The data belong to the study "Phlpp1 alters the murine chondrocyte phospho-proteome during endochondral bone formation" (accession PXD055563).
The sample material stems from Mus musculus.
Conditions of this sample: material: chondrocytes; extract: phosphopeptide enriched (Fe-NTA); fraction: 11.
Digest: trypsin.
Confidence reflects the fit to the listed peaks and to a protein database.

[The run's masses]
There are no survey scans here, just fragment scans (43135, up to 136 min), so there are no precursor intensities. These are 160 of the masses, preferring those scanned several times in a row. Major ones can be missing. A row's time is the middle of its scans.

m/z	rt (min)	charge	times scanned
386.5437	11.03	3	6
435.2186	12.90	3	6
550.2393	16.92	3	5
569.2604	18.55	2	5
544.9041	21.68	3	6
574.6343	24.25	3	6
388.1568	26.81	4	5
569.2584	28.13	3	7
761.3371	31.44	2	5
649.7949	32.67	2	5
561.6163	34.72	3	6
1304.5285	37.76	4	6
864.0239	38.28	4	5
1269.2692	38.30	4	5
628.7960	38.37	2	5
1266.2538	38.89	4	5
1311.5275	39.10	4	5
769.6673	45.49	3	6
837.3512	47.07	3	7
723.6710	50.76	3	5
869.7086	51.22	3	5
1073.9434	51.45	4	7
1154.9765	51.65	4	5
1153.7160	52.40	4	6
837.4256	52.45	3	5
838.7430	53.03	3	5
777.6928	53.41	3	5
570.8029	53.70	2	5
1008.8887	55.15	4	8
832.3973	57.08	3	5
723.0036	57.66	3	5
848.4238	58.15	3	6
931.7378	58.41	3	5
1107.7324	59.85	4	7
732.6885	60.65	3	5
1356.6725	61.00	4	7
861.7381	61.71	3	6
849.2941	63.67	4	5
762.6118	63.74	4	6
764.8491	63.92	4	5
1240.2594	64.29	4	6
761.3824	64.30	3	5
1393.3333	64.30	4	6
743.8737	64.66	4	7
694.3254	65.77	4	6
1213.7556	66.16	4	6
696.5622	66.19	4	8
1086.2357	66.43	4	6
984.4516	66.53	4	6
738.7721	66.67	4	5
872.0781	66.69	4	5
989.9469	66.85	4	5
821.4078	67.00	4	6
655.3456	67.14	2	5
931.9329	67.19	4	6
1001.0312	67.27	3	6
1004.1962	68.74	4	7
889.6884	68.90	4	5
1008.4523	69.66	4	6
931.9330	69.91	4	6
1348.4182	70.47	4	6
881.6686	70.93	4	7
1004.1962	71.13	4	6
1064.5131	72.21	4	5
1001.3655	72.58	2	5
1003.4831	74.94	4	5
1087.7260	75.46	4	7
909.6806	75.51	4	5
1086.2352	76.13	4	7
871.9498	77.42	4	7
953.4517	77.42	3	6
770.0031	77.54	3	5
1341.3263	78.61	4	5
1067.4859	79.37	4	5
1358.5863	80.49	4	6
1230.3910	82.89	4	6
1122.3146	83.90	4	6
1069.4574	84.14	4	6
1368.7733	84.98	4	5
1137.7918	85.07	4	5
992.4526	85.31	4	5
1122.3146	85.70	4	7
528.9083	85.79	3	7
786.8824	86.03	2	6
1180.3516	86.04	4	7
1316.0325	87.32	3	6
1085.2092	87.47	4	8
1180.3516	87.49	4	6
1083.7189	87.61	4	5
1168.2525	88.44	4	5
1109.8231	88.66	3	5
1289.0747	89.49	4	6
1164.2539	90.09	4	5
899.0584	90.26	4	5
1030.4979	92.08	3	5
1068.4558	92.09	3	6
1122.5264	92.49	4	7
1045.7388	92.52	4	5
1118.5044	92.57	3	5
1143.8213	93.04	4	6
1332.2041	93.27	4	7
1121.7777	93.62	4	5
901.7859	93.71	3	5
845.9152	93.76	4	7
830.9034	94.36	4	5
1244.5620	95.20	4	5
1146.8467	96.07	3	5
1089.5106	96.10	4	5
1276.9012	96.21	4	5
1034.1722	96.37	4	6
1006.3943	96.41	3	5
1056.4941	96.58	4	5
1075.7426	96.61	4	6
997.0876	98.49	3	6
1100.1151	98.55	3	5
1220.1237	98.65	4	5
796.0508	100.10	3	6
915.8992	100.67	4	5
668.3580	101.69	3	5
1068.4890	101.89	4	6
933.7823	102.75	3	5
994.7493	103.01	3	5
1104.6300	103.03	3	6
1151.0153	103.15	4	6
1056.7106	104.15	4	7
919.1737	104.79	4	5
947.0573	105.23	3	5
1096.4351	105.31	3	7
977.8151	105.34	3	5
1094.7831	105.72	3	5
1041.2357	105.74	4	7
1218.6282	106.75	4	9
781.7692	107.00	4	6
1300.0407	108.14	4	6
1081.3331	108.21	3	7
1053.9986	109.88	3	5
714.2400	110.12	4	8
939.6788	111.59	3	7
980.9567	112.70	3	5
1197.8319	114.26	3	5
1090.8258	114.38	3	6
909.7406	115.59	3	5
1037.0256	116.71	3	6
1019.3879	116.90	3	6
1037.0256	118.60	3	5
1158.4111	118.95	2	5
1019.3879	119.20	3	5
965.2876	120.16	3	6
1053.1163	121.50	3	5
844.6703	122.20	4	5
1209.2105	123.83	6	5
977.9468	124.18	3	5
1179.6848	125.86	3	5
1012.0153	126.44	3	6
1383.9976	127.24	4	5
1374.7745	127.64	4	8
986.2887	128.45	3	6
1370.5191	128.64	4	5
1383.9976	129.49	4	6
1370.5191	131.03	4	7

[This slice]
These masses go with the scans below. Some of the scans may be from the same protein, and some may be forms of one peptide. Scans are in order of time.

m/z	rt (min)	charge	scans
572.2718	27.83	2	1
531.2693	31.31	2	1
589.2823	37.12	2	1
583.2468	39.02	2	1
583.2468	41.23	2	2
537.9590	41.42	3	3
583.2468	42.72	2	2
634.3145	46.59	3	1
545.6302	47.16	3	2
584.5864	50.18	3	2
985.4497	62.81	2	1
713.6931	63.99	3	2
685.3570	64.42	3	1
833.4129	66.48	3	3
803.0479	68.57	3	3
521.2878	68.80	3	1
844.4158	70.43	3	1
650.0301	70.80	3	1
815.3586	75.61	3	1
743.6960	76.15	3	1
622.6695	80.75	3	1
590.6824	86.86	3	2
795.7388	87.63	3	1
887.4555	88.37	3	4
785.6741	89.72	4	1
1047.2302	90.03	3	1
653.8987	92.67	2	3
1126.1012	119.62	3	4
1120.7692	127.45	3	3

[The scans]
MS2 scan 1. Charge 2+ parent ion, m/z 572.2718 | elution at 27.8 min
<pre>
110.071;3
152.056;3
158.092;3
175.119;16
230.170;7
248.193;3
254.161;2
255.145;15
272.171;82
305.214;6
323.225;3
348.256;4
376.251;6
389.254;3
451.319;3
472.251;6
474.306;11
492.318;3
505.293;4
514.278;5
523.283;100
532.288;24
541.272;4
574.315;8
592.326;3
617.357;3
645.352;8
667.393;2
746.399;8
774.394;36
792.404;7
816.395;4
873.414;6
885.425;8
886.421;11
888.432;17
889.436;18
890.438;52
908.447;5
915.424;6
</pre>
Interpretation: [+304.2071]-AES[+79.9663]AEPR 0.98
Source protein: Short transient receptor potential channel 2 (Trpc2, Q9R244)
Peak labels: 175.119 y_1; 272.171 y_2; 472.251 y_4; 376.251 b_1; 505.293 b_2; 158.092 y_1-NH3; 254.161 y_2-H2O; 255.145 y_2-NH3; 541.272 y_5-H3PO4; 574.315 b_3-H3PO4; 645.352 b_4-H3PO4; 774.394 b_5-H3PO4; 348.256 a_1; 523.283 precursor-H3PO4^2+; 305.214 whole tag

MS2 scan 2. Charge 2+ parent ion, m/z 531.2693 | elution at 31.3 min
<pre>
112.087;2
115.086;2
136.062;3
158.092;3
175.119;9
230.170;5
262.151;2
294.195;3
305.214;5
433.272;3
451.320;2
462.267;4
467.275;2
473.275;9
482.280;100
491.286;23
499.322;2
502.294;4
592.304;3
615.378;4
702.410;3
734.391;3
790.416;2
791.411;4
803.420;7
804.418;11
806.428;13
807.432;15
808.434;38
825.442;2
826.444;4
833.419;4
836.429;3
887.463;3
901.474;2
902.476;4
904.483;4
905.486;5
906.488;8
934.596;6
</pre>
Interpretation: no reliable match

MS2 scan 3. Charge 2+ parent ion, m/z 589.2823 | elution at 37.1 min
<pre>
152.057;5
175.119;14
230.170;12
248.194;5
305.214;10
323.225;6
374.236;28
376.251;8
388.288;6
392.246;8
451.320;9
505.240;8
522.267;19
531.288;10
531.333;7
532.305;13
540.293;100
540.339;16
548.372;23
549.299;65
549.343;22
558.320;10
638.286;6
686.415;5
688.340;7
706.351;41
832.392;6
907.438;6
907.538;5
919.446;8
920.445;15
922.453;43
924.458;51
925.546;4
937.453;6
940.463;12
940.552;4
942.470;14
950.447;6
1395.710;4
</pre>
Interpretation: [+304.2071]-S[+79.9663]PSPYSR 0.98
Source protein: Cyclin-dependent kinase 12 (Cdk12, Q14AX6) (or a close relative)
Peak labels: 175.119 y_1; 522.267 y_4; 706.351 y_6; 505.240 y_4-NH3; 688.340 y_6-H2O; 558.320 b_3-H3PO4; 638.286 b_3-H2O; 540.293 precursor-H3PO4^2+; 305.214 whole tag

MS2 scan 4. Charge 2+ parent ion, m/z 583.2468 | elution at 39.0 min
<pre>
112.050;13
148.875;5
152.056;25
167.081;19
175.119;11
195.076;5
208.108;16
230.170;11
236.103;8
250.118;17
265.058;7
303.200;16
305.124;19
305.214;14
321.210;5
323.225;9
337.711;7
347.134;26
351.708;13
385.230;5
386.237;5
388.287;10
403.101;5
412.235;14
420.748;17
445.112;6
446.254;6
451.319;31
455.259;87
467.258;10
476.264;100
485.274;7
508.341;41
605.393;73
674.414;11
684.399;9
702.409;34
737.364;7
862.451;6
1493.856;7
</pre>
Interpretation: [+42.0106]-SS[+79.9663]PS[+79.9663]PGK[+304.2071] 0.90 / [+42.0106]-S[+79.9663]SPS[+79.9663]PGK[+304.2071] 0.10
Source protein: Ubiquitin-conjugating enzyme E2 H (Ube2h, P62257)
Peak labels under the best match: 451.319 y_1; 508.341 y_2; 605.393 y_3; 674.414 y_4-H3PO4; 337.711 y_4-H3PO4^2+; 386.237 y_5-H3PO4^2+; 305.214 whole tag

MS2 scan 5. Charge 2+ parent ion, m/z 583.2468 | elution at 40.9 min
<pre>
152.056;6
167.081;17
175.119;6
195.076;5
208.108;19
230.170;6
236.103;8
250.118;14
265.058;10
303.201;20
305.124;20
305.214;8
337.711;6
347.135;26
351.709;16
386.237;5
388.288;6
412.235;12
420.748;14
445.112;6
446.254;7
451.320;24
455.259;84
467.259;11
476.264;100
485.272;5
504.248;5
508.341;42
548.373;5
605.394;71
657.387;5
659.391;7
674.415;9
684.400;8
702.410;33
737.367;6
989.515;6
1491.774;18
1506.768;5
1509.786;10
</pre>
Same precursor as scan 4, but 2 min later. Recurring here: that scan's y_1, y_2 and y_3.
Interpretation: [+42.0106]-SS[+79.9663]PS[+79.9663]PGK[+304.2071] 0.90 / [+42.0106]-S[+79.9663]SPS[+79.9663]PGK[+304.2071] 0.10
Source protein: Ubiquitin-conjugating enzyme E2 H (Ube2h, P62257)
Peak labels under the best match: 451.320 y_1; 508.341 y_2; 605.394 y_3; 674.415 y_4-H3PO4; 337.711 y_4-H3PO4^2+; 386.237 y_5-H3PO4^2+; 305.214 whole tag

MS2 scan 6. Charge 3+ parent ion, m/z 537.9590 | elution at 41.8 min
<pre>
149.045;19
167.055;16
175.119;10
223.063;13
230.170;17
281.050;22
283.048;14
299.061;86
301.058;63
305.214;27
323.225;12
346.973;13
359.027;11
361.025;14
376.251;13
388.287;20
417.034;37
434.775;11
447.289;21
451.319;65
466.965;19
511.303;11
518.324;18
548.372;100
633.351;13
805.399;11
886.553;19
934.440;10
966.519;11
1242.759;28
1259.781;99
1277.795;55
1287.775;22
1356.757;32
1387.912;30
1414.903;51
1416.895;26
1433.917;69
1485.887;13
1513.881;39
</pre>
Interpretation: [+304.2071]-AAADDGEEPK[+304.2071] with an M+1 precursor 0.99
Source protein: DNA repair nuclease/redox regulator APEX1 (Apex1, P28352)
Peak labels: 451.319 y_1; 548.372 y_2; 376.251 b_1; 447.289 b_2; 518.324 b_3; 633.351 b_4; 805.399 b_6; 934.440 b_7; 305.214 whole tag

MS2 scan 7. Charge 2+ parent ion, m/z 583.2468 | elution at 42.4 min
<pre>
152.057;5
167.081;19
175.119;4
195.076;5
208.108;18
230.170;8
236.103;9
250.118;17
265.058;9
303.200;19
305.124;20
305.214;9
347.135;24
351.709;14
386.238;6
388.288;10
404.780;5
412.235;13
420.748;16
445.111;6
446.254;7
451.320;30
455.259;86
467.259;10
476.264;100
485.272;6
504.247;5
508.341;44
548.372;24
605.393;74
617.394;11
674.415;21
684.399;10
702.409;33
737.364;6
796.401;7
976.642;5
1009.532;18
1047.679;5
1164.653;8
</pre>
The same precursor as scan 4, but 3 min later. The peaks in common include scan 4's y_1, y_2 and y_3.
Interpretation: [+42.0106]-SS[+79.9663]PS[+79.9663]PGK[+304.2071] 0.85 / [+42.0106]-S[+79.9663]SPS[+79.9663]PGK[+304.2071] 0.10
Source protein: Ubiquitin-conjugating enzyme E2 H (Ube2h, P62257)
Peak labels under the best match: 451.320 y_1; 508.341 y_2; 605.393 y_3; 674.415 y_4-H3PO4; 386.238 y_5-H3PO4^2+; 305.214 whole tag

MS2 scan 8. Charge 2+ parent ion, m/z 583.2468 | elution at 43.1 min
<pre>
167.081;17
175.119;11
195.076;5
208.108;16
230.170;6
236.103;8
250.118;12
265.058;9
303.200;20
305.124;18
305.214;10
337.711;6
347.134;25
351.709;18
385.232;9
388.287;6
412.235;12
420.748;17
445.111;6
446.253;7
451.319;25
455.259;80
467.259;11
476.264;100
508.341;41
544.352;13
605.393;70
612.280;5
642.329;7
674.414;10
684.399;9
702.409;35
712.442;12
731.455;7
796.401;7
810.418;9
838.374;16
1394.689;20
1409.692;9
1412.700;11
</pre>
Same precursor as scan 4, but 4 min later. The peaks in common include that scan's y_1, y_2 and y_3.
Interpretation: [+42.0106]-SS[+79.9663]PS[+79.9663]PGK[+304.2071] 0.80 / [+42.0106]-S[+79.9663]SPS[+79.9663]PGK[+304.2071] 0.20
Source protein: Ubiquitin-conjugating enzyme E2 H (Ube2h, P62257)
Peak labels under the best match: 451.319 y_1; 508.341 y_2; 605.393 y_3; 674.414 y_4-H3PO4; 337.711 y_4-H3PO4^2+; 305.214 whole tag

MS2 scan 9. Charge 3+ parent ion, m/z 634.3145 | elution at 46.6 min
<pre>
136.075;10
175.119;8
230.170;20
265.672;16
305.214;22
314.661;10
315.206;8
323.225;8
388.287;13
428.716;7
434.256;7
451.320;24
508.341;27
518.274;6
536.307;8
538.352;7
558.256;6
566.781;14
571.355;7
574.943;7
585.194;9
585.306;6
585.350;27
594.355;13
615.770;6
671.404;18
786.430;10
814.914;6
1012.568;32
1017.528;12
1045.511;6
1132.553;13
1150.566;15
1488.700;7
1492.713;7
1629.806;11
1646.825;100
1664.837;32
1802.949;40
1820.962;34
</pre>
Interpretation: [+304.2071]-RS[+79.9663]VEGSDDYGK[+304.2071] 0.99
Source protein: Cyclin-dependent kinase 12 (Cdk12, Q14AX6)
Peak labels: 451.320 y_1; 508.341 y_2; 671.404 y_3; 786.430 y_4; 1045.511 y_7; 314.661 b_2^2+; 428.716 b_4^2+; 558.256 b_7^2+; 615.770 b_8^2+; 265.672 b_2-H3PO4^2+; 315.206 b_3-H3PO4^2+; 1017.528 b_7-H3PO4; 1132.553 b_8-H3PO4; 566.781 b_8-H3PO4^2+; 136.075 imm Y; 305.214 whole tag

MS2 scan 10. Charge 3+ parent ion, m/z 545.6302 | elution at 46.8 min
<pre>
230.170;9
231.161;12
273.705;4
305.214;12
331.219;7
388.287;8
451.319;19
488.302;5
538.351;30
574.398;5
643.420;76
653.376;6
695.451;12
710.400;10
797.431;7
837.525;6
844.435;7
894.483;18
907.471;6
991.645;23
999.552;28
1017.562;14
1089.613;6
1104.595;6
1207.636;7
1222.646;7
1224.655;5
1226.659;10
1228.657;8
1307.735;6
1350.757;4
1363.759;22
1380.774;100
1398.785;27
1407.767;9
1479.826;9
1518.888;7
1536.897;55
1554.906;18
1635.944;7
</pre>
Interpretation: unidentified

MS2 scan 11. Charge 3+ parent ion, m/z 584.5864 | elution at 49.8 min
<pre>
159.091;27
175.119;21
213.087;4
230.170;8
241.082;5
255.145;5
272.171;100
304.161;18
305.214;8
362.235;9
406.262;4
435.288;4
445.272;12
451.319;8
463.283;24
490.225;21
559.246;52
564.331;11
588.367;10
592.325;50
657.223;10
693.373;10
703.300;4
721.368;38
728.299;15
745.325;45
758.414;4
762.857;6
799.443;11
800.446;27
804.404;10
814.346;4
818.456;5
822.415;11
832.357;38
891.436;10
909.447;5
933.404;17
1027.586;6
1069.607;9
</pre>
Interpretation: [+304.2071]-GTEETSWS[+79.9663]GEER 0.99
Source protein: Splicing factor, arginine/serine-rich 19 (Scaf1, Q5U4C3)
Peak labels: 175.119 y_1; 304.161 y_2; 490.225 y_4; 657.223 y_5; 362.235 b_1; 463.283 b_2; 592.325 b_3; 721.368 b_4; 822.415 b_5; 909.447 b_6; 559.246 y_5-H3PO4; 745.325 y_6-H3PO4; 832.357 y_7-H3PO4; 933.404 y_8-H3PO4; 445.272 b_2-H2O; 804.404 b_5-H2O; 891.436 b_6-H2O; 435.288 a_2; 564.331 a_3; 693.373 a_4; 159.091 imm W; 305.214 whole tag

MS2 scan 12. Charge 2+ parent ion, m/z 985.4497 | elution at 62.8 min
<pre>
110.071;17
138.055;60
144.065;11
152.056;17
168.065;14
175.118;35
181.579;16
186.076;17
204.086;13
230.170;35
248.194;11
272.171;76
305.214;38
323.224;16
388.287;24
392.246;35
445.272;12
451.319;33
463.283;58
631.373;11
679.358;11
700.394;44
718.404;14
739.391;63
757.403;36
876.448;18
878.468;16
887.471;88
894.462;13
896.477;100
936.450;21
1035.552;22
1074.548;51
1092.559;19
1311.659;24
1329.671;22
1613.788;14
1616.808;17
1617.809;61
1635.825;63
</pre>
Interpretation: [+304.2071]-SAPAS[+79.9663]PTHPGLMS[+79.9663]PR 0.70 / [+304.2071]-SAPASPT[+79.9663]HPGLMS[+79.9663]PR 0.15 / [+304.2071]-SAPAS[+79.9663]PT[+79.9663]HPGLMSPR 0.15
Source protein: Forkhead box protein K1 (Foxk1, P42128)
Peak labels under the best match: 175.118 y_1; 272.171 y_2; 392.246 b_1; 463.283 b_2; 631.373 b_4; 739.391 y_7-H3PO4; 876.448 y_8-H3PO4; 1074.548 y_10-H3PO4; 445.272 b_2-H2O; 700.394 b_5-H3PO4; 1035.552 b_8-H3PO4; 110.071 imm H; 305.214 whole tag

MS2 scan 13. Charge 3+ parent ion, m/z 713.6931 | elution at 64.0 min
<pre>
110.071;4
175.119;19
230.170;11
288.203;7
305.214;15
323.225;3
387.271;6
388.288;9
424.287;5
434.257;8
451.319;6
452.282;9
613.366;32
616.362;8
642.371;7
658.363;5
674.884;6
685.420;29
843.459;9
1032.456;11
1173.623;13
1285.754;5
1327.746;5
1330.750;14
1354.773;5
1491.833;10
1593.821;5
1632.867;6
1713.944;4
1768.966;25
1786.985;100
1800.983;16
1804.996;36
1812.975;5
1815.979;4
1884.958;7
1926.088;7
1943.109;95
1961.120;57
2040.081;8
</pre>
Interpretation: [+304.2071]-FHS[+79.9663]GNK[+304.2071]S[+79.9663]PEVLR 0.90
Source protein: Chloride channel CLIC-like protein 1 (Clcc1, Q99LI2)
Peak labels: 175.119 y_1; 288.203 y_2; 387.271 y_3; 613.366 y_5; 452.282 b_1; 1285.754 y_9-H3PO4; 658.363 b_3-H3PO4; 424.287 a_1; 110.071 imm H; 305.214 whole tag

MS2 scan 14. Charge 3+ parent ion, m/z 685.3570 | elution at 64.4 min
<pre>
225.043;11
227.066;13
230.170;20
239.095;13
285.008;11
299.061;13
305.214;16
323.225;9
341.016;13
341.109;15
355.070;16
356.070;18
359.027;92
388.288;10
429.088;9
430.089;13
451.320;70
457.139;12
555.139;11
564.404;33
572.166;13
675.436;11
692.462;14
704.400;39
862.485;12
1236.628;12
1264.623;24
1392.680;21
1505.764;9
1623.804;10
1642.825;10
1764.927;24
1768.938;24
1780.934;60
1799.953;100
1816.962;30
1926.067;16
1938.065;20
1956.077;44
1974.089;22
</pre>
Interpretation: [+304.2071]-RSSSWGS[+79.9663]TEQLK[+304.2071] 0.40 / [+304.2071]-RSSSWGST[+79.9663]EQLK[+304.2071] 0.20 / [+304.2071]-RSSS[+79.9663]WGSTEQLK[+304.2071] 0.15 / [+304.2071]-RSS[+79.9663]SWGSTEQLK[+304.2071] 0.10 / something else 0.15
Source protein: Protein FAM117B (Fam117b, Q3U3E2)
Peak labels under the best match: 451.320 y_1; 564.404 y_2; 692.462 y_3; 675.436 y_3-NH3; 704.400 b_4-H2O; 1264.623 b_9-H3PO4; 1392.680 b_10-H3PO4; 1505.764 b_11-H3PO4; 305.214 whole tag

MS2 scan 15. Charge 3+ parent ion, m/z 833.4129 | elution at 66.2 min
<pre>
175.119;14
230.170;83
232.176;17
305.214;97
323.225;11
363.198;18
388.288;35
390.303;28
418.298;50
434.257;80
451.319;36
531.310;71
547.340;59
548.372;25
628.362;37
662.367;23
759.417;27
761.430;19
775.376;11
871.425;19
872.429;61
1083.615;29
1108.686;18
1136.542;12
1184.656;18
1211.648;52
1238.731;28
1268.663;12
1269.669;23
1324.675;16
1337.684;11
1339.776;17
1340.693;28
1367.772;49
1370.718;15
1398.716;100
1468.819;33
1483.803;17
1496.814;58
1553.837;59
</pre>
Interpretation: [+304.2071]-EPPPPQT[+79.9663]LGAPGTPPQADSTR 0.50 / [+304.2071]-EPPPPQTLGAPGT[+79.9663]PPQADSTR 0.40
Source protein: Splicing factor, arginine/serine-rich 19 (Scaf1, Q5U4C3)
Peak labels under the best match: 175.119 y_1; 363.198 y_3; 871.425 y_8; 434.257 b_1; 531.310 b_2; 628.362 b_3; 305.214 whole tag

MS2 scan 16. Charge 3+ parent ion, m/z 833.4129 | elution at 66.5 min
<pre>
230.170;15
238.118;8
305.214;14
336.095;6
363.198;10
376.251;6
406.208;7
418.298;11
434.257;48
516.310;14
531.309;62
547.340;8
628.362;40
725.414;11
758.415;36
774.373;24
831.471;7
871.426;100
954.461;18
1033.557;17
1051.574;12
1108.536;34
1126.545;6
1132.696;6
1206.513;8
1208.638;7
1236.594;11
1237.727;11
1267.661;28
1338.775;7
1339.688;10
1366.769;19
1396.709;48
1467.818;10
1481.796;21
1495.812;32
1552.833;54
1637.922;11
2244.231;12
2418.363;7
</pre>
Interpretation: [+304.2071]-EPPPPQTLGAPGT[+79.9663]PPQADSTR 0.99
Source protein: Splicing factor, arginine/serine-rich 19 (Scaf1, Q5U4C3)
Peak labels: 363.198 y_3; 774.373 y_7; 871.426 y_8; 1206.513 y_11; 434.257 b_1; 531.309 b_2; 628.362 b_3; 725.414 b_4; 1051.574 b_7; 954.461 y_9-H3PO4; 1108.536 y_11-H3PO4; 1236.594 y_13-H3PO4; 1033.557 b_7-H2O; 336.095 int. PGT[+79.9663]; 305.214 whole tag

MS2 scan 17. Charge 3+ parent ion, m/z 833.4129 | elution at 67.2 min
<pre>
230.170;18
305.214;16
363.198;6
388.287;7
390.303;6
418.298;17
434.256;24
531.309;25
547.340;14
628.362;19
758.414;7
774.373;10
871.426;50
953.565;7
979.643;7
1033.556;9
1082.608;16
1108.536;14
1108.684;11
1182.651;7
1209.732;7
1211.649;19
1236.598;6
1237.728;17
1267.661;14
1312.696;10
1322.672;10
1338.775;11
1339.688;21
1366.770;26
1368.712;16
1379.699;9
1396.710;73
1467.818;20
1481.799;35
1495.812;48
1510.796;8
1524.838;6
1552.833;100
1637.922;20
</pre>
The same precursor as scan 16. Shared peaks include that scan's b_1, b_2, b_3, y_3, y_7 and y_8.
Interpretation: [+304.2071]-EPPPPQTLGAPGT[+79.9663]PPQADSTR 0.85 / something else 0.15
Source protein: Splicing factor, arginine/serine-rich 19 (Scaf1, Q5U4C3)
Peak labels: 363.198 y_3; 774.373 y_7; 871.426 y_8; 434.256 b_1; 531.309 b_2; 628.362 b_3; 1108.536 y_11-H3PO4; 1236.598 y_13-H3PO4; 1033.556 b_7-H2O; 305.214 whole tag

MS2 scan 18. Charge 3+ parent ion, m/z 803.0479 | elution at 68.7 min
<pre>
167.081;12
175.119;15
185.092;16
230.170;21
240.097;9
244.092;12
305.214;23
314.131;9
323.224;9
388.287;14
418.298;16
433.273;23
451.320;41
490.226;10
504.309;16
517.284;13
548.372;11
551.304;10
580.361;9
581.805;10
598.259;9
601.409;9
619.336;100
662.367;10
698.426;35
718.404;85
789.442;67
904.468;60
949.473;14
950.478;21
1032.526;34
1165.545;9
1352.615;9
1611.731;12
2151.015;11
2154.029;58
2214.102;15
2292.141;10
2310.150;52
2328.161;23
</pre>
Interpretation: [+304.2071]-RPAS[+79.9663]PYGETDGEVAMVTSR 0.55 / something else 0.45
Source protein: Transcription factor SOX-5 (Sox5, P35710), if the peptide is right
Peak labels: 175.119 y_1; 949.473 y_9; 1165.545 y_11; 1611.731 y_15; 698.426 b_4-H3PO4; 601.409 a_3; 305.214 whole tag

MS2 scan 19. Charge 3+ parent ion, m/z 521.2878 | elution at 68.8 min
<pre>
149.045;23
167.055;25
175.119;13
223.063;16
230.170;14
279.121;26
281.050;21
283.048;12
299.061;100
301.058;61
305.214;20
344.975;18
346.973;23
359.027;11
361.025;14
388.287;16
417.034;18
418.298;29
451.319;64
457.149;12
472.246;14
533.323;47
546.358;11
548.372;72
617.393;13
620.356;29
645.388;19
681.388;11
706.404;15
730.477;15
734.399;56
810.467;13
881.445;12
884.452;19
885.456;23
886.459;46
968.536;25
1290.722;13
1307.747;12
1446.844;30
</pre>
Interpretation: [+304.2071]-LDSQVS[+79.9663]PK[+304.2071] 0.99
Source protein: N-acetyltransferase ESCO1 (Esco1, Q69Z69)
Peak labels: 451.319 y_1; 548.372 y_2; 418.298 b_1; 533.323 b_2; 620.356 b_3; 617.393 y_3-H3PO4; 305.214 whole tag

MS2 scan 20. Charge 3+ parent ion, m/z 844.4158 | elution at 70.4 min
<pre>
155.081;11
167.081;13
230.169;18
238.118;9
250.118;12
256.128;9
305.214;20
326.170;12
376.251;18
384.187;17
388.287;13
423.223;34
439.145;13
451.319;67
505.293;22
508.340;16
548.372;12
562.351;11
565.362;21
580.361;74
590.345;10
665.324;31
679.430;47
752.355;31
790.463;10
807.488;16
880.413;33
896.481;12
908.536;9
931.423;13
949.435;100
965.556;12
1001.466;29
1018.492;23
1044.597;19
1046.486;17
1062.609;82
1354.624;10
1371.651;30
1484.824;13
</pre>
Interpretation: [+304.2071]-AEC[+57.0215]SQS[+79.9663]PPLDPGTQVEK[+304.2071] 0.99
Source protein: Rho GTPase-activating protein 31 (Arhgap31, A6X8Z5)
Peak labels: 451.319 y_1; 580.361 y_2; 679.430 y_3; 807.488 y_4; 908.536 y_5; 965.556 y_6; 1062.609 y_7; 1484.824 y_11; 376.251 b_1; 505.293 b_2; 665.324 b_3; 752.355 b_4; 880.413 b_5; 562.351 y_2-H2O; 790.463 y_4-NH3; 1044.597 y_7-H2O; 949.435 b_6-H3PO4; 1046.486 b_7-H3PO4; 1371.651 b_10-H3PO4; 155.081 int. PG; 238.118 int. PGT-H2O; 256.128 int. PGT; 326.170 int. PLD; 384.187 int. PGTQ; 423.223 int. PPLD; 305.214 whole tag

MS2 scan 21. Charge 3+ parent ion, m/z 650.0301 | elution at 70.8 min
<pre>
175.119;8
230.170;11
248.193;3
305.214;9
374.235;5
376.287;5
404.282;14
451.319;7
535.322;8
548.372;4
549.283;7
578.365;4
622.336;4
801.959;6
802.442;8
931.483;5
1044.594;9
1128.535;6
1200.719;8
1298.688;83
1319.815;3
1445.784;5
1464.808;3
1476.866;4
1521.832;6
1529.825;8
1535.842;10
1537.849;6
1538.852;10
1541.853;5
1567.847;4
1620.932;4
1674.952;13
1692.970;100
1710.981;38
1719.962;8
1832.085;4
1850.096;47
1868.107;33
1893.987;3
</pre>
Interpretation: [+304.2071]-S[+79.9663]LK[+304.2071]EGLTVQER 0.90
Source protein: Isoform 2 of Myosin phosphatase Rho-interacting protein (Mprip, P97434-2) (or a close relative)
Peak labels: 175.119 y_1; 802.442 y_7; 931.483 y_8; 1476.866 y_10; 1319.815 b_7-H3PO4; 305.214 whole tag

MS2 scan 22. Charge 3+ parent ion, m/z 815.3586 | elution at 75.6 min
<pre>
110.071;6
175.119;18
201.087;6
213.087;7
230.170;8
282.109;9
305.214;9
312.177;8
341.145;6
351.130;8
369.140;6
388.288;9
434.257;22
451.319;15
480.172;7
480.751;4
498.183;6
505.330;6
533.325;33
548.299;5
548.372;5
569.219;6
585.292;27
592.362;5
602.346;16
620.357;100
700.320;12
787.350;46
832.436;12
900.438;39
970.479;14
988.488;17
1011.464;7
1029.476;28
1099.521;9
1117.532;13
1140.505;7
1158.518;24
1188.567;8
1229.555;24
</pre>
Interpretation: [+304.2071]-EVSPDSS[+79.9663]EAEELSDC[+57.0215]LHR 0.50 / [+304.2071]-EVSPDS[+79.9663]SEAEELSDC[+57.0215]LHR 0.45
Source protein: Chloride channel CLIC-like protein 1 (Clcc1, Q99LI2)
Peak labels under the best match: 175.119 y_1; 312.177 y_2; 585.292 y_4; 700.320 y_5; 787.350 y_6; 900.438 y_7; 1029.476 y_8; 1158.518 y_9; 1229.555 y_10; 434.257 b_1; 533.325 b_2; 620.357 b_3; 832.436 b_5; 1011.464 y_8-H2O; 1140.505 y_9-H2O; 602.346 b_3-H2O; 988.488 b_7-H3PO4; 1117.532 b_8-H3PO4; 1188.567 b_9-H3PO4; 505.330 a_2; 592.362 a_3; 201.087 int. EA; 213.087 int. PD; 110.071 imm H; 305.214 whole tag

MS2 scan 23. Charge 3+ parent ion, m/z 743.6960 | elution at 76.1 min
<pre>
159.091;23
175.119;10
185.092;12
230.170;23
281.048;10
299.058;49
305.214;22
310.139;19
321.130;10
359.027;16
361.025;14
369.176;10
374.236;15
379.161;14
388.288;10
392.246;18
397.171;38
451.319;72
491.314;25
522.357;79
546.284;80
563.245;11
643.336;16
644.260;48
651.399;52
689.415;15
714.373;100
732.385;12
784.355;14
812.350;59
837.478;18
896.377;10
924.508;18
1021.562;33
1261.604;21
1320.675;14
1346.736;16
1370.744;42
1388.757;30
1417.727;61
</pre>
Interpretation: [+304.2071]-S[+79.9663]GDPAPPDSPSWEAK[+304.2071] 0.99
Source protein: Splicing factor, arginine/serine-rich 19 (Scaf1, Q5U4C3)
Peak labels: 451.319 y_1; 522.357 y_2; 651.399 y_3; 837.478 y_4; 924.508 y_5; 1021.562 y_6; 1320.675 y_9; 1417.727 y_10; 644.260 b_3; 812.350 b_5; 546.284 b_3-H3PO4; 643.336 b_4-H3PO4; 714.373 b_5-H3PO4; 784.355 a_5; 185.092 int. SP; 310.139 int. PPD; 397.171 int. PPDS; 159.091 imm W; 305.214 whole tag

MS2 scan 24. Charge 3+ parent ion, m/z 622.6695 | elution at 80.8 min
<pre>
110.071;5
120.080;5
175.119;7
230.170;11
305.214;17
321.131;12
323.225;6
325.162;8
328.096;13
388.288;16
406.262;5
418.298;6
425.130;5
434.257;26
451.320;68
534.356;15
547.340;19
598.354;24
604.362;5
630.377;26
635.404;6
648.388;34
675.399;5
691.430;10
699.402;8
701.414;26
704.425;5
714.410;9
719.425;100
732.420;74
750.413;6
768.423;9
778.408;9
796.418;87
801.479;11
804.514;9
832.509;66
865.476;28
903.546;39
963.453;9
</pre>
Interpretation: [+304.2071]-EITALAPS[+79.9663]TM[+15.9949]K[+304.2071] 0.95 / [+304.2071]-EITALAPST[+79.9663]M[+15.9949]K[+304.2071] 0.05
Source protein: Actin, cytoplasmic 2 (Actg1, P63260) (or a close relative)
Peak labels under the best match: 451.320 y_1; 598.354 y_2; 699.402 y_3; 963.453 y_5; 434.257 b_1; 547.340 b_2; 648.388 b_3; 719.425 b_4; 832.509 b_5; 903.546 b_6; 534.356 y_2-CH4SO; 635.404 y_3-CH4SO; 768.423 y_4-H3PO4; 865.476 y_5-H3PO4; 630.377 b_3-H2O; 701.414 b_4-H2O; 406.262 a_1; 691.430 a_4; 804.514 a_5; 305.214 whole tag

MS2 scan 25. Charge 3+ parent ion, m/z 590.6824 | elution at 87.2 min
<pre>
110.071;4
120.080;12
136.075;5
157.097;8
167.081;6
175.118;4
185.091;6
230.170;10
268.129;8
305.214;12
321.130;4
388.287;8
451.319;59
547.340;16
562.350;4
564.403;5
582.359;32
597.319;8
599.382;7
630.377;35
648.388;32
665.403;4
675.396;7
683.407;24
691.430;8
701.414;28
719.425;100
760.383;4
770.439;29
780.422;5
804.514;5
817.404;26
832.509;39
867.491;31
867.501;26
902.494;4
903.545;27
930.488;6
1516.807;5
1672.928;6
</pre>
Against scan 24, the neutral mass is about 95.96 Da lighter. Shared peaks include scan 24's b_2, b_3, b_4, b_5, b_6 and y_1. Moved by the same mass: scan 24's y_5 to 867.491.
Interpretation: [+304.2071]-EITALAPSTMK[+304.2071] 0.99
Source protein: Actin, cytoplasmic 2 (Actg1, P63260) (or a close relative)
Peak labels: 451.319 y_1; 582.359 y_2; 683.407 y_3; 770.439 y_4; 867.491 y_5; 547.340 b_2; 648.388 b_3; 719.425 b_4; 832.509 b_5; 903.545 b_6; 665.403 y_3-H2O; 630.377 b_3-H2O; 701.414 b_4-H2O; 691.430 a_4; 804.514 a_5; 157.097 int. PS-CO; 167.081 int. PS-H2O; 185.091 int. PS; 305.214 whole tag

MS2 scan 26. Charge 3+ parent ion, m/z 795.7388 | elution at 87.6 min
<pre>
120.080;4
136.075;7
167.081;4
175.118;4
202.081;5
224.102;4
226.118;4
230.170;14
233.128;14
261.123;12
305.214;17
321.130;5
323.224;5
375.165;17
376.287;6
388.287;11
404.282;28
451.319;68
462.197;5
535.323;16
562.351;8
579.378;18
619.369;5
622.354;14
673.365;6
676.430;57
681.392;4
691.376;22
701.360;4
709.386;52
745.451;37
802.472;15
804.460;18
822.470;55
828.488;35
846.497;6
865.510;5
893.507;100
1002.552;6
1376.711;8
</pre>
Interpretation: [+304.2071]-VMSSLAPYNSSTS[+79.9663]PQK[+304.2071] 0.95
Source protein: a variant or close relative of Transcription factor SOX-5 (Sox5, P35710)
Peak labels: 451.319 y_1; 579.378 y_2; 676.430 y_3; 404.282 b_1; 535.323 b_2; 622.354 b_3; 709.386 b_4; 822.470 b_5; 893.507 b_6; 562.351 y_2-NH3; 745.451 y_4-H3PO4; 846.497 y_5-H3PO4; 691.376 b_4-H2O; 804.460 b_5-H2O; 376.287 a_1; 681.392 a_4; 865.510 a_6; 202.081 int. NS; 226.118 int. PQ; 233.128 int. PY-CO; 261.123 int. PY; 375.165 int. PYN; 462.197 int. PYNS; 136.075 imm Y; 305.214 whole tag

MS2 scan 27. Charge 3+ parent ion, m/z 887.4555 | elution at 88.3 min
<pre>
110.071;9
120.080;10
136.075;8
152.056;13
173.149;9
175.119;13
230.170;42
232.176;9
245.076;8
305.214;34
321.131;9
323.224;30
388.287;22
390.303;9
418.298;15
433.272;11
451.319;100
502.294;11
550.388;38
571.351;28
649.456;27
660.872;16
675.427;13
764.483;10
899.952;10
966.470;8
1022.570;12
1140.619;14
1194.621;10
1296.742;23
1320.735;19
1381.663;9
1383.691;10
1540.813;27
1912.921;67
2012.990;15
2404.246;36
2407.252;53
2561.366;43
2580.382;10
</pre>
Interpretation: [+304.2071]-LK[+304.2071]FS[+79.9663]DDEDEEDVVK[+304.2071] 0.99
Source protein: Protein PRRC2B (Prrc2b, Q7TPM1)
Peak labels: 451.319 y_1; 550.388 y_2; 649.456 y_3; 764.483 y_4; 1022.570 y_6; 1381.663 y_9; 418.298 b_1; 1296.742 b_6-H3PO4; 1540.813 b_8-H3PO4; 899.952 b_10-H3PO4^2+; 2012.990 b_12-H3PO4; 390.303 a_1; 120.080 imm F; 305.214 whole tag

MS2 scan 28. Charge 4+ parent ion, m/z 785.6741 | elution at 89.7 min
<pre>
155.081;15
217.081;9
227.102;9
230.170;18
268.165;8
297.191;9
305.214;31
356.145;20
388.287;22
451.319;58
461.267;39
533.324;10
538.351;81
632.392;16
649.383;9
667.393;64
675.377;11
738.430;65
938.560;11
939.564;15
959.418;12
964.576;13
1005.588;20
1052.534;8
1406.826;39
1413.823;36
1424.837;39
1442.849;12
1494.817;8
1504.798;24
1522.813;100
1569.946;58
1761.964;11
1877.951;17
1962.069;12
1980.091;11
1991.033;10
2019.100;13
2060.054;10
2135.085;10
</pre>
Interpretation: [+304.2071]-SS[+79.9663]PYGTLK[+304.2071]PEEISGPGLAESK[+304.2071] 0.80 / [+304.2071]-S[+79.9663]SPYGTLK[+304.2071]PEEISGPGLAESK[+304.2071] 0.10 / [+304.2071]-SSPY[+79.9663]GTLK[+304.2071]PEEISGPGLAESK[+304.2071] 0.05
Source protein: Protein PRRC2B (Prrc2b, Q7TPM1)
Peak labels under the best match: 451.319 y_1; 538.351 y_2; 667.393 y_3; 738.430 y_4; 1005.588 y_7; 1522.813 b_8; 1877.951 b_11; 1991.033 b_12; 2135.085 b_14; 649.383 y_3-H2O; 461.267 b_2-H3PO4; 959.418 b_6-H2O; 1424.837 b_8-H3PO4; 1504.798 b_8-H2O; 1980.091 b_13-H3PO4; 2060.054 b_13-H2O; 1494.817 a_8; 155.081 int. GP; 217.081 int. ES; 227.102 int. PE; 268.165 int. PGL; 356.145 int. PEE; 964.576 int. PYGTLK[+304.2071]; 305.214 whole tag

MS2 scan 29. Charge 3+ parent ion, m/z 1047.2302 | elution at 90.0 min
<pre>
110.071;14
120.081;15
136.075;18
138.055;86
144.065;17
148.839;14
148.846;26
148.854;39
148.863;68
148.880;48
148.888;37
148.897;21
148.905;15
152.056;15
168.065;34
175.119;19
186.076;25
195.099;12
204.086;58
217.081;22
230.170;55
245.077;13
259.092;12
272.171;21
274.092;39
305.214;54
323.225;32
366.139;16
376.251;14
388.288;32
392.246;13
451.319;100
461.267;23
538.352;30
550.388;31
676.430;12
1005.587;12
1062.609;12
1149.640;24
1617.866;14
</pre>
Interpretation: [+304.2071]-SS[+79.9663]PYGTLK[+304.2071]PEEISGPGLAESK[+304.2071] 0.60 / [+304.2071]-SSPY[+79.9663]GTLK[+304.2071]PEEISGPGLAESK[+304.2071] 0.25 / something else 0.15
Source protein: Protein PRRC2B (Prrc2b, Q7TPM1)
Peak labels under the best match: 451.319 y_1; 538.352 y_2; 1005.587 y_7; 1062.609 y_8; 1149.640 y_9; 1617.866 y_13; 392.246 b_1; 461.267 b_2-H3PO4; 136.075 imm Y; 305.214 whole tag

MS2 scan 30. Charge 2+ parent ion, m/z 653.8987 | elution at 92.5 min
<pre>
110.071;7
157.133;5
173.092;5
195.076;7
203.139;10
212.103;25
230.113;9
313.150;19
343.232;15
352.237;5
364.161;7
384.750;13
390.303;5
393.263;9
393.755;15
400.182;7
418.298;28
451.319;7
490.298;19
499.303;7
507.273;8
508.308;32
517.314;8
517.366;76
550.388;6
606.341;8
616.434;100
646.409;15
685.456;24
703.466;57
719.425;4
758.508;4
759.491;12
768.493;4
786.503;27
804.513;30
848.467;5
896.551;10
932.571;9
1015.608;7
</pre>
Interpretation: [+304.2071]-LVVSTQTALA 0.99
Source protein: Albumin (ALB, P02769, Bos taurus), a common contaminant
Peak labels: 203.139 y_2; 418.298 b_1; 517.366 b_2; 616.434 b_3; 703.466 b_4; 804.513 b_5; 932.571 b_6; 685.456 b_4-H2O; 786.503 b_5-H2O; 1015.608 b_7-H2O; 390.303 a_1; 173.092 int. TA; 212.103 int. TQ-H2O; 230.113 int. TQ

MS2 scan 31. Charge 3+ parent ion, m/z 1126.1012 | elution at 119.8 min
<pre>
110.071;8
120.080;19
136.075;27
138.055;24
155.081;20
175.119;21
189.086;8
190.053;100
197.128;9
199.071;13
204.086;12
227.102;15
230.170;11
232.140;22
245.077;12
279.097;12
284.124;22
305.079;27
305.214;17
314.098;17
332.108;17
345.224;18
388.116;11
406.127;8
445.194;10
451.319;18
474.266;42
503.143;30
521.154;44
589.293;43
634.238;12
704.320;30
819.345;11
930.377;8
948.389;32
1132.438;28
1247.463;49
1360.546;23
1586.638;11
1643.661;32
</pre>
Interpretation: [+42.0106]-M[+15.9949]DTDLYDEFGNYIGPELDS[+79.9663]DEDDDELGR 0.99
Source protein: 116 kDa U5 small nuclear ribonucleoprotein component (Eftud2, O08810)
Peak labels: 175.119 y_1; 232.140 y_2; 345.224 y_3; 474.266 y_4; 589.293 y_5; 704.320 y_6; 819.345 y_7; 948.389 y_8; 190.053 b_1; 305.079 b_2; 406.127 b_3; 521.154 b_4; 634.238 b_5; 930.377 y_8-H2O; 1132.438 y_10-H3PO4; 1247.463 y_11-H3PO4; 1360.546 y_12-H3PO4; 1586.638 y_14-H3PO4; 1643.661 y_15-H3PO4; 388.116 b_3-H2O; 503.143 b_4-H2O; 155.081 int. GP; 227.102 int. PE; 245.077 int. DE; 279.097 int. YD; 284.124 int. GPE; 314.098 int. DTD-H2O; 332.108 int. DTD; 445.194 int. DTDL; 120.080 imm F; 136.075 imm Y

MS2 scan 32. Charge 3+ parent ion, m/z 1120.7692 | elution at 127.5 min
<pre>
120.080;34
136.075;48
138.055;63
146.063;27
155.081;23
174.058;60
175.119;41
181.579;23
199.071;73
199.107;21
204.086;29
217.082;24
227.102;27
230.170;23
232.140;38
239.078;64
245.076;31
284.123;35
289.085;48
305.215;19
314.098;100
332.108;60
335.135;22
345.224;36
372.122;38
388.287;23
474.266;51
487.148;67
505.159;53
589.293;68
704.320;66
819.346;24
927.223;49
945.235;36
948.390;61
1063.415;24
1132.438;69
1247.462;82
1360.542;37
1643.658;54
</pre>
Compared with scan 31, this peptide measures about 16.00 Da lighter. Recurring here: scan 31's y_1, y_2, y_3, y_4, y_5, y_6, y_7 and y_8. Moved by the same mass: scan 31's b_1 to 174.058, b_2 to 289.085, b_4 to 505.159.
Interpretation: [+42.0106]-MDTDLYDEFGNYIGPELDS[+79.9663]DEDDDELGR 0.99
Source protein: 116 kDa U5 small nuclear ribonucleoprotein component (Eftud2, O08810)
Peak labels: 175.119 y_1; 232.140 y_2; 345.224 y_3; 474.266 y_4; 589.293 y_5; 704.320 y_6; 819.346 y_7; 948.390 y_8; 1063.415 y_9; 174.058 b_1; 289.085 b_2; 505.159 b_4; 1132.438 y_10-H3PO4; 1247.462 y_11-H3PO4; 1360.542 y_12-H3PO4; 1643.658 y_15-H3PO4; 372.122 b_3-H2O; 487.148 b_4-H2O; 146.063 a_1; 155.081 int. GP; 199.071 int. DT-H2O; 199.107 int. PE-CO; 217.082 int. DT; 227.102 int. PE; 245.076 int. DE; 284.123 int. GPE; 314.098 int. DTD-H2O; 332.108 int. DTD; 335.135 int. GNY; 120.080 imm F; 136.075 imm Y

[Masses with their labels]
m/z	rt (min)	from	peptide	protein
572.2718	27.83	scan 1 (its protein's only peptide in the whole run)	[+304.2071]-AES[+79.9663]AEPR	Trpc2 (rests on one peptide)
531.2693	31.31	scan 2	unknown	-
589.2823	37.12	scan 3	[+304.2071]-S[+79.9663]PSPYSR	Cdk12 (or a close relative)
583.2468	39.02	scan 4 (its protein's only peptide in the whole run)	[+42.0106]-SS[+79.9663]PS[+79.9663]PGK[+304.2071] (site uncertain)	Ube2h (rests on one peptide)
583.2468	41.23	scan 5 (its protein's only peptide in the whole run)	[+42.0106]-SS[+79.9663]PS[+79.9663]PGK[+304.2071] (site uncertain)	Ube2h (rests on one peptide)
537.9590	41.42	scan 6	[+304.2071]-AAADDGEEPK[+304.2071] with an M+1 precursor	Apex1
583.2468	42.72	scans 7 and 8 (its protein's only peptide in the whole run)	[+42.0106]-SS[+79.9663]PS[+79.9663]PGK[+304.2071] (site uncertain)	Ube2h (rests on one peptide)
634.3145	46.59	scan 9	[+304.2071]-RS[+79.9663]VEGSDDYGK[+304.2071]	Cdk12
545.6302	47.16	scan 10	unknown	-
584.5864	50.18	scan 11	[+304.2071]-GTEETSWS[+79.9663]GEER	Scaf1
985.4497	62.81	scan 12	[+304.2071]-SAPAS[+79.9663]PTHPGLMS[+79.9663]PR (site uncertain)	Foxk1
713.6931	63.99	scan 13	[+304.2071]-FHS[+79.9663]GNK[+304.2071]S[+79.9663]PEVLR	Clcc1
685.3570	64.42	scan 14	[+304.2071]-RSSSWGS[+79.9663]TEQLK[+304.2071] (site uncertain)	Fam117b
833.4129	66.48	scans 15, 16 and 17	[+304.2071]-EPPPPQTLGAPGT[+79.9663]PPQADSTR	Scaf1
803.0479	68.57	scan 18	[+304.2071]-RPAS[+79.9663]PYGETDGEVAMVTSR (uncertain)	Sox5, if the peptide is right
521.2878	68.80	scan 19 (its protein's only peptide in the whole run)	[+304.2071]-LDSQVS[+79.9663]PK[+304.2071]	Esco1 (rests on one peptide)
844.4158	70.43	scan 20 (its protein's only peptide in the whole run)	[+304.2071]-AEC[+57.0215]SQS[+79.9663]PPLDPGTQVEK[+304.2071]	Arhgap31 (rests on one peptide)
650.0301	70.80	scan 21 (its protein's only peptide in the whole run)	[+304.2071]-S[+79.9663]LK[+304.2071]EGLTVQER	Mprip (or a close relative) (rests on one peptide)
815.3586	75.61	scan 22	[+304.2071]-EVSPDSS[+79.9663]EAEELSDC[+57.0215]LHR (site uncertain)	Clcc1
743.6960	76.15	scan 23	[+304.2071]-S[+79.9663]GDPAPPDSPSWEAK[+304.2071]	Scaf1
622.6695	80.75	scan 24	[+304.2071]-EITALAPS[+79.9663]TM[+15.9949]K[+304.2071] (site uncertain)	Actg1 (or a close relative)
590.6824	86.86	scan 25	[+304.2071]-EITALAPSTMK[+304.2071]	Actg1 (or a close relative)
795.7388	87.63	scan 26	[+304.2071]-VMSSLAPYNSSTS[+79.9663]PQK[+304.2071]	a variant or close relative of Sox5
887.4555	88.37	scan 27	[+304.2071]-LK[+304.2071]FS[+79.9663]DDEDEEDVVK[+304.2071]	Prrc2b
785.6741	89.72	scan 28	[+304.2071]-SS[+79.9663]PYGTLK[+304.2071]PEEISGPGLAESK[+304.2071] (site uncertain)	Prrc2b
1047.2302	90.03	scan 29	[+304.2071]-SS[+79.9663]PYGTLK[+304.2071]PEEISGPGLAESK[+304.2071] (site uncertain)	Prrc2b
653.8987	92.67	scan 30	[+304.2071]-LVVSTQTALA	ALB of Bos taurus, a contaminant
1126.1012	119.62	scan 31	[+42.0106]-M[+15.9949]DTDLYDEFGNYIGPELDS[+79.9663]DEDDDELGR	Eftud2
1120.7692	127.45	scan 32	[+42.0106]-MDTDLYDEFGNYIGPELDS[+79.9663]DEDDDELGR	Eftud2

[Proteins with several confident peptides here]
- Scans 3 and 9: 2 peptides of Cyclin-dependent kinase 12 (Cdk12, Q14AX6). These scans cover residues 152-162 and 290-296 of its 1484 residues. 1 of the peptides could also come from a close relative.
- Scans 11, 15, 16, 17 and 23: 3 peptides of Splicing factor, arginine/serine-rich 19 (Scaf1, Q5U4C3). These scans cover residues 316-336, 510-524 and 905-916 of its 1256 residues.
- Scans 13 and 22: 2 peptides of Chloride channel CLIC-like protein 1 (Clcc1, Q99LI2). These scans cover residues 53-70 and 427-438 of its 539 residues.
- Scans 27, 28 and 29: 2 peptides of Protein PRRC2B (Prrc2b, Q7TPM1). These scans cover residues 384-397 and 1006-1026 of its 1486 residues.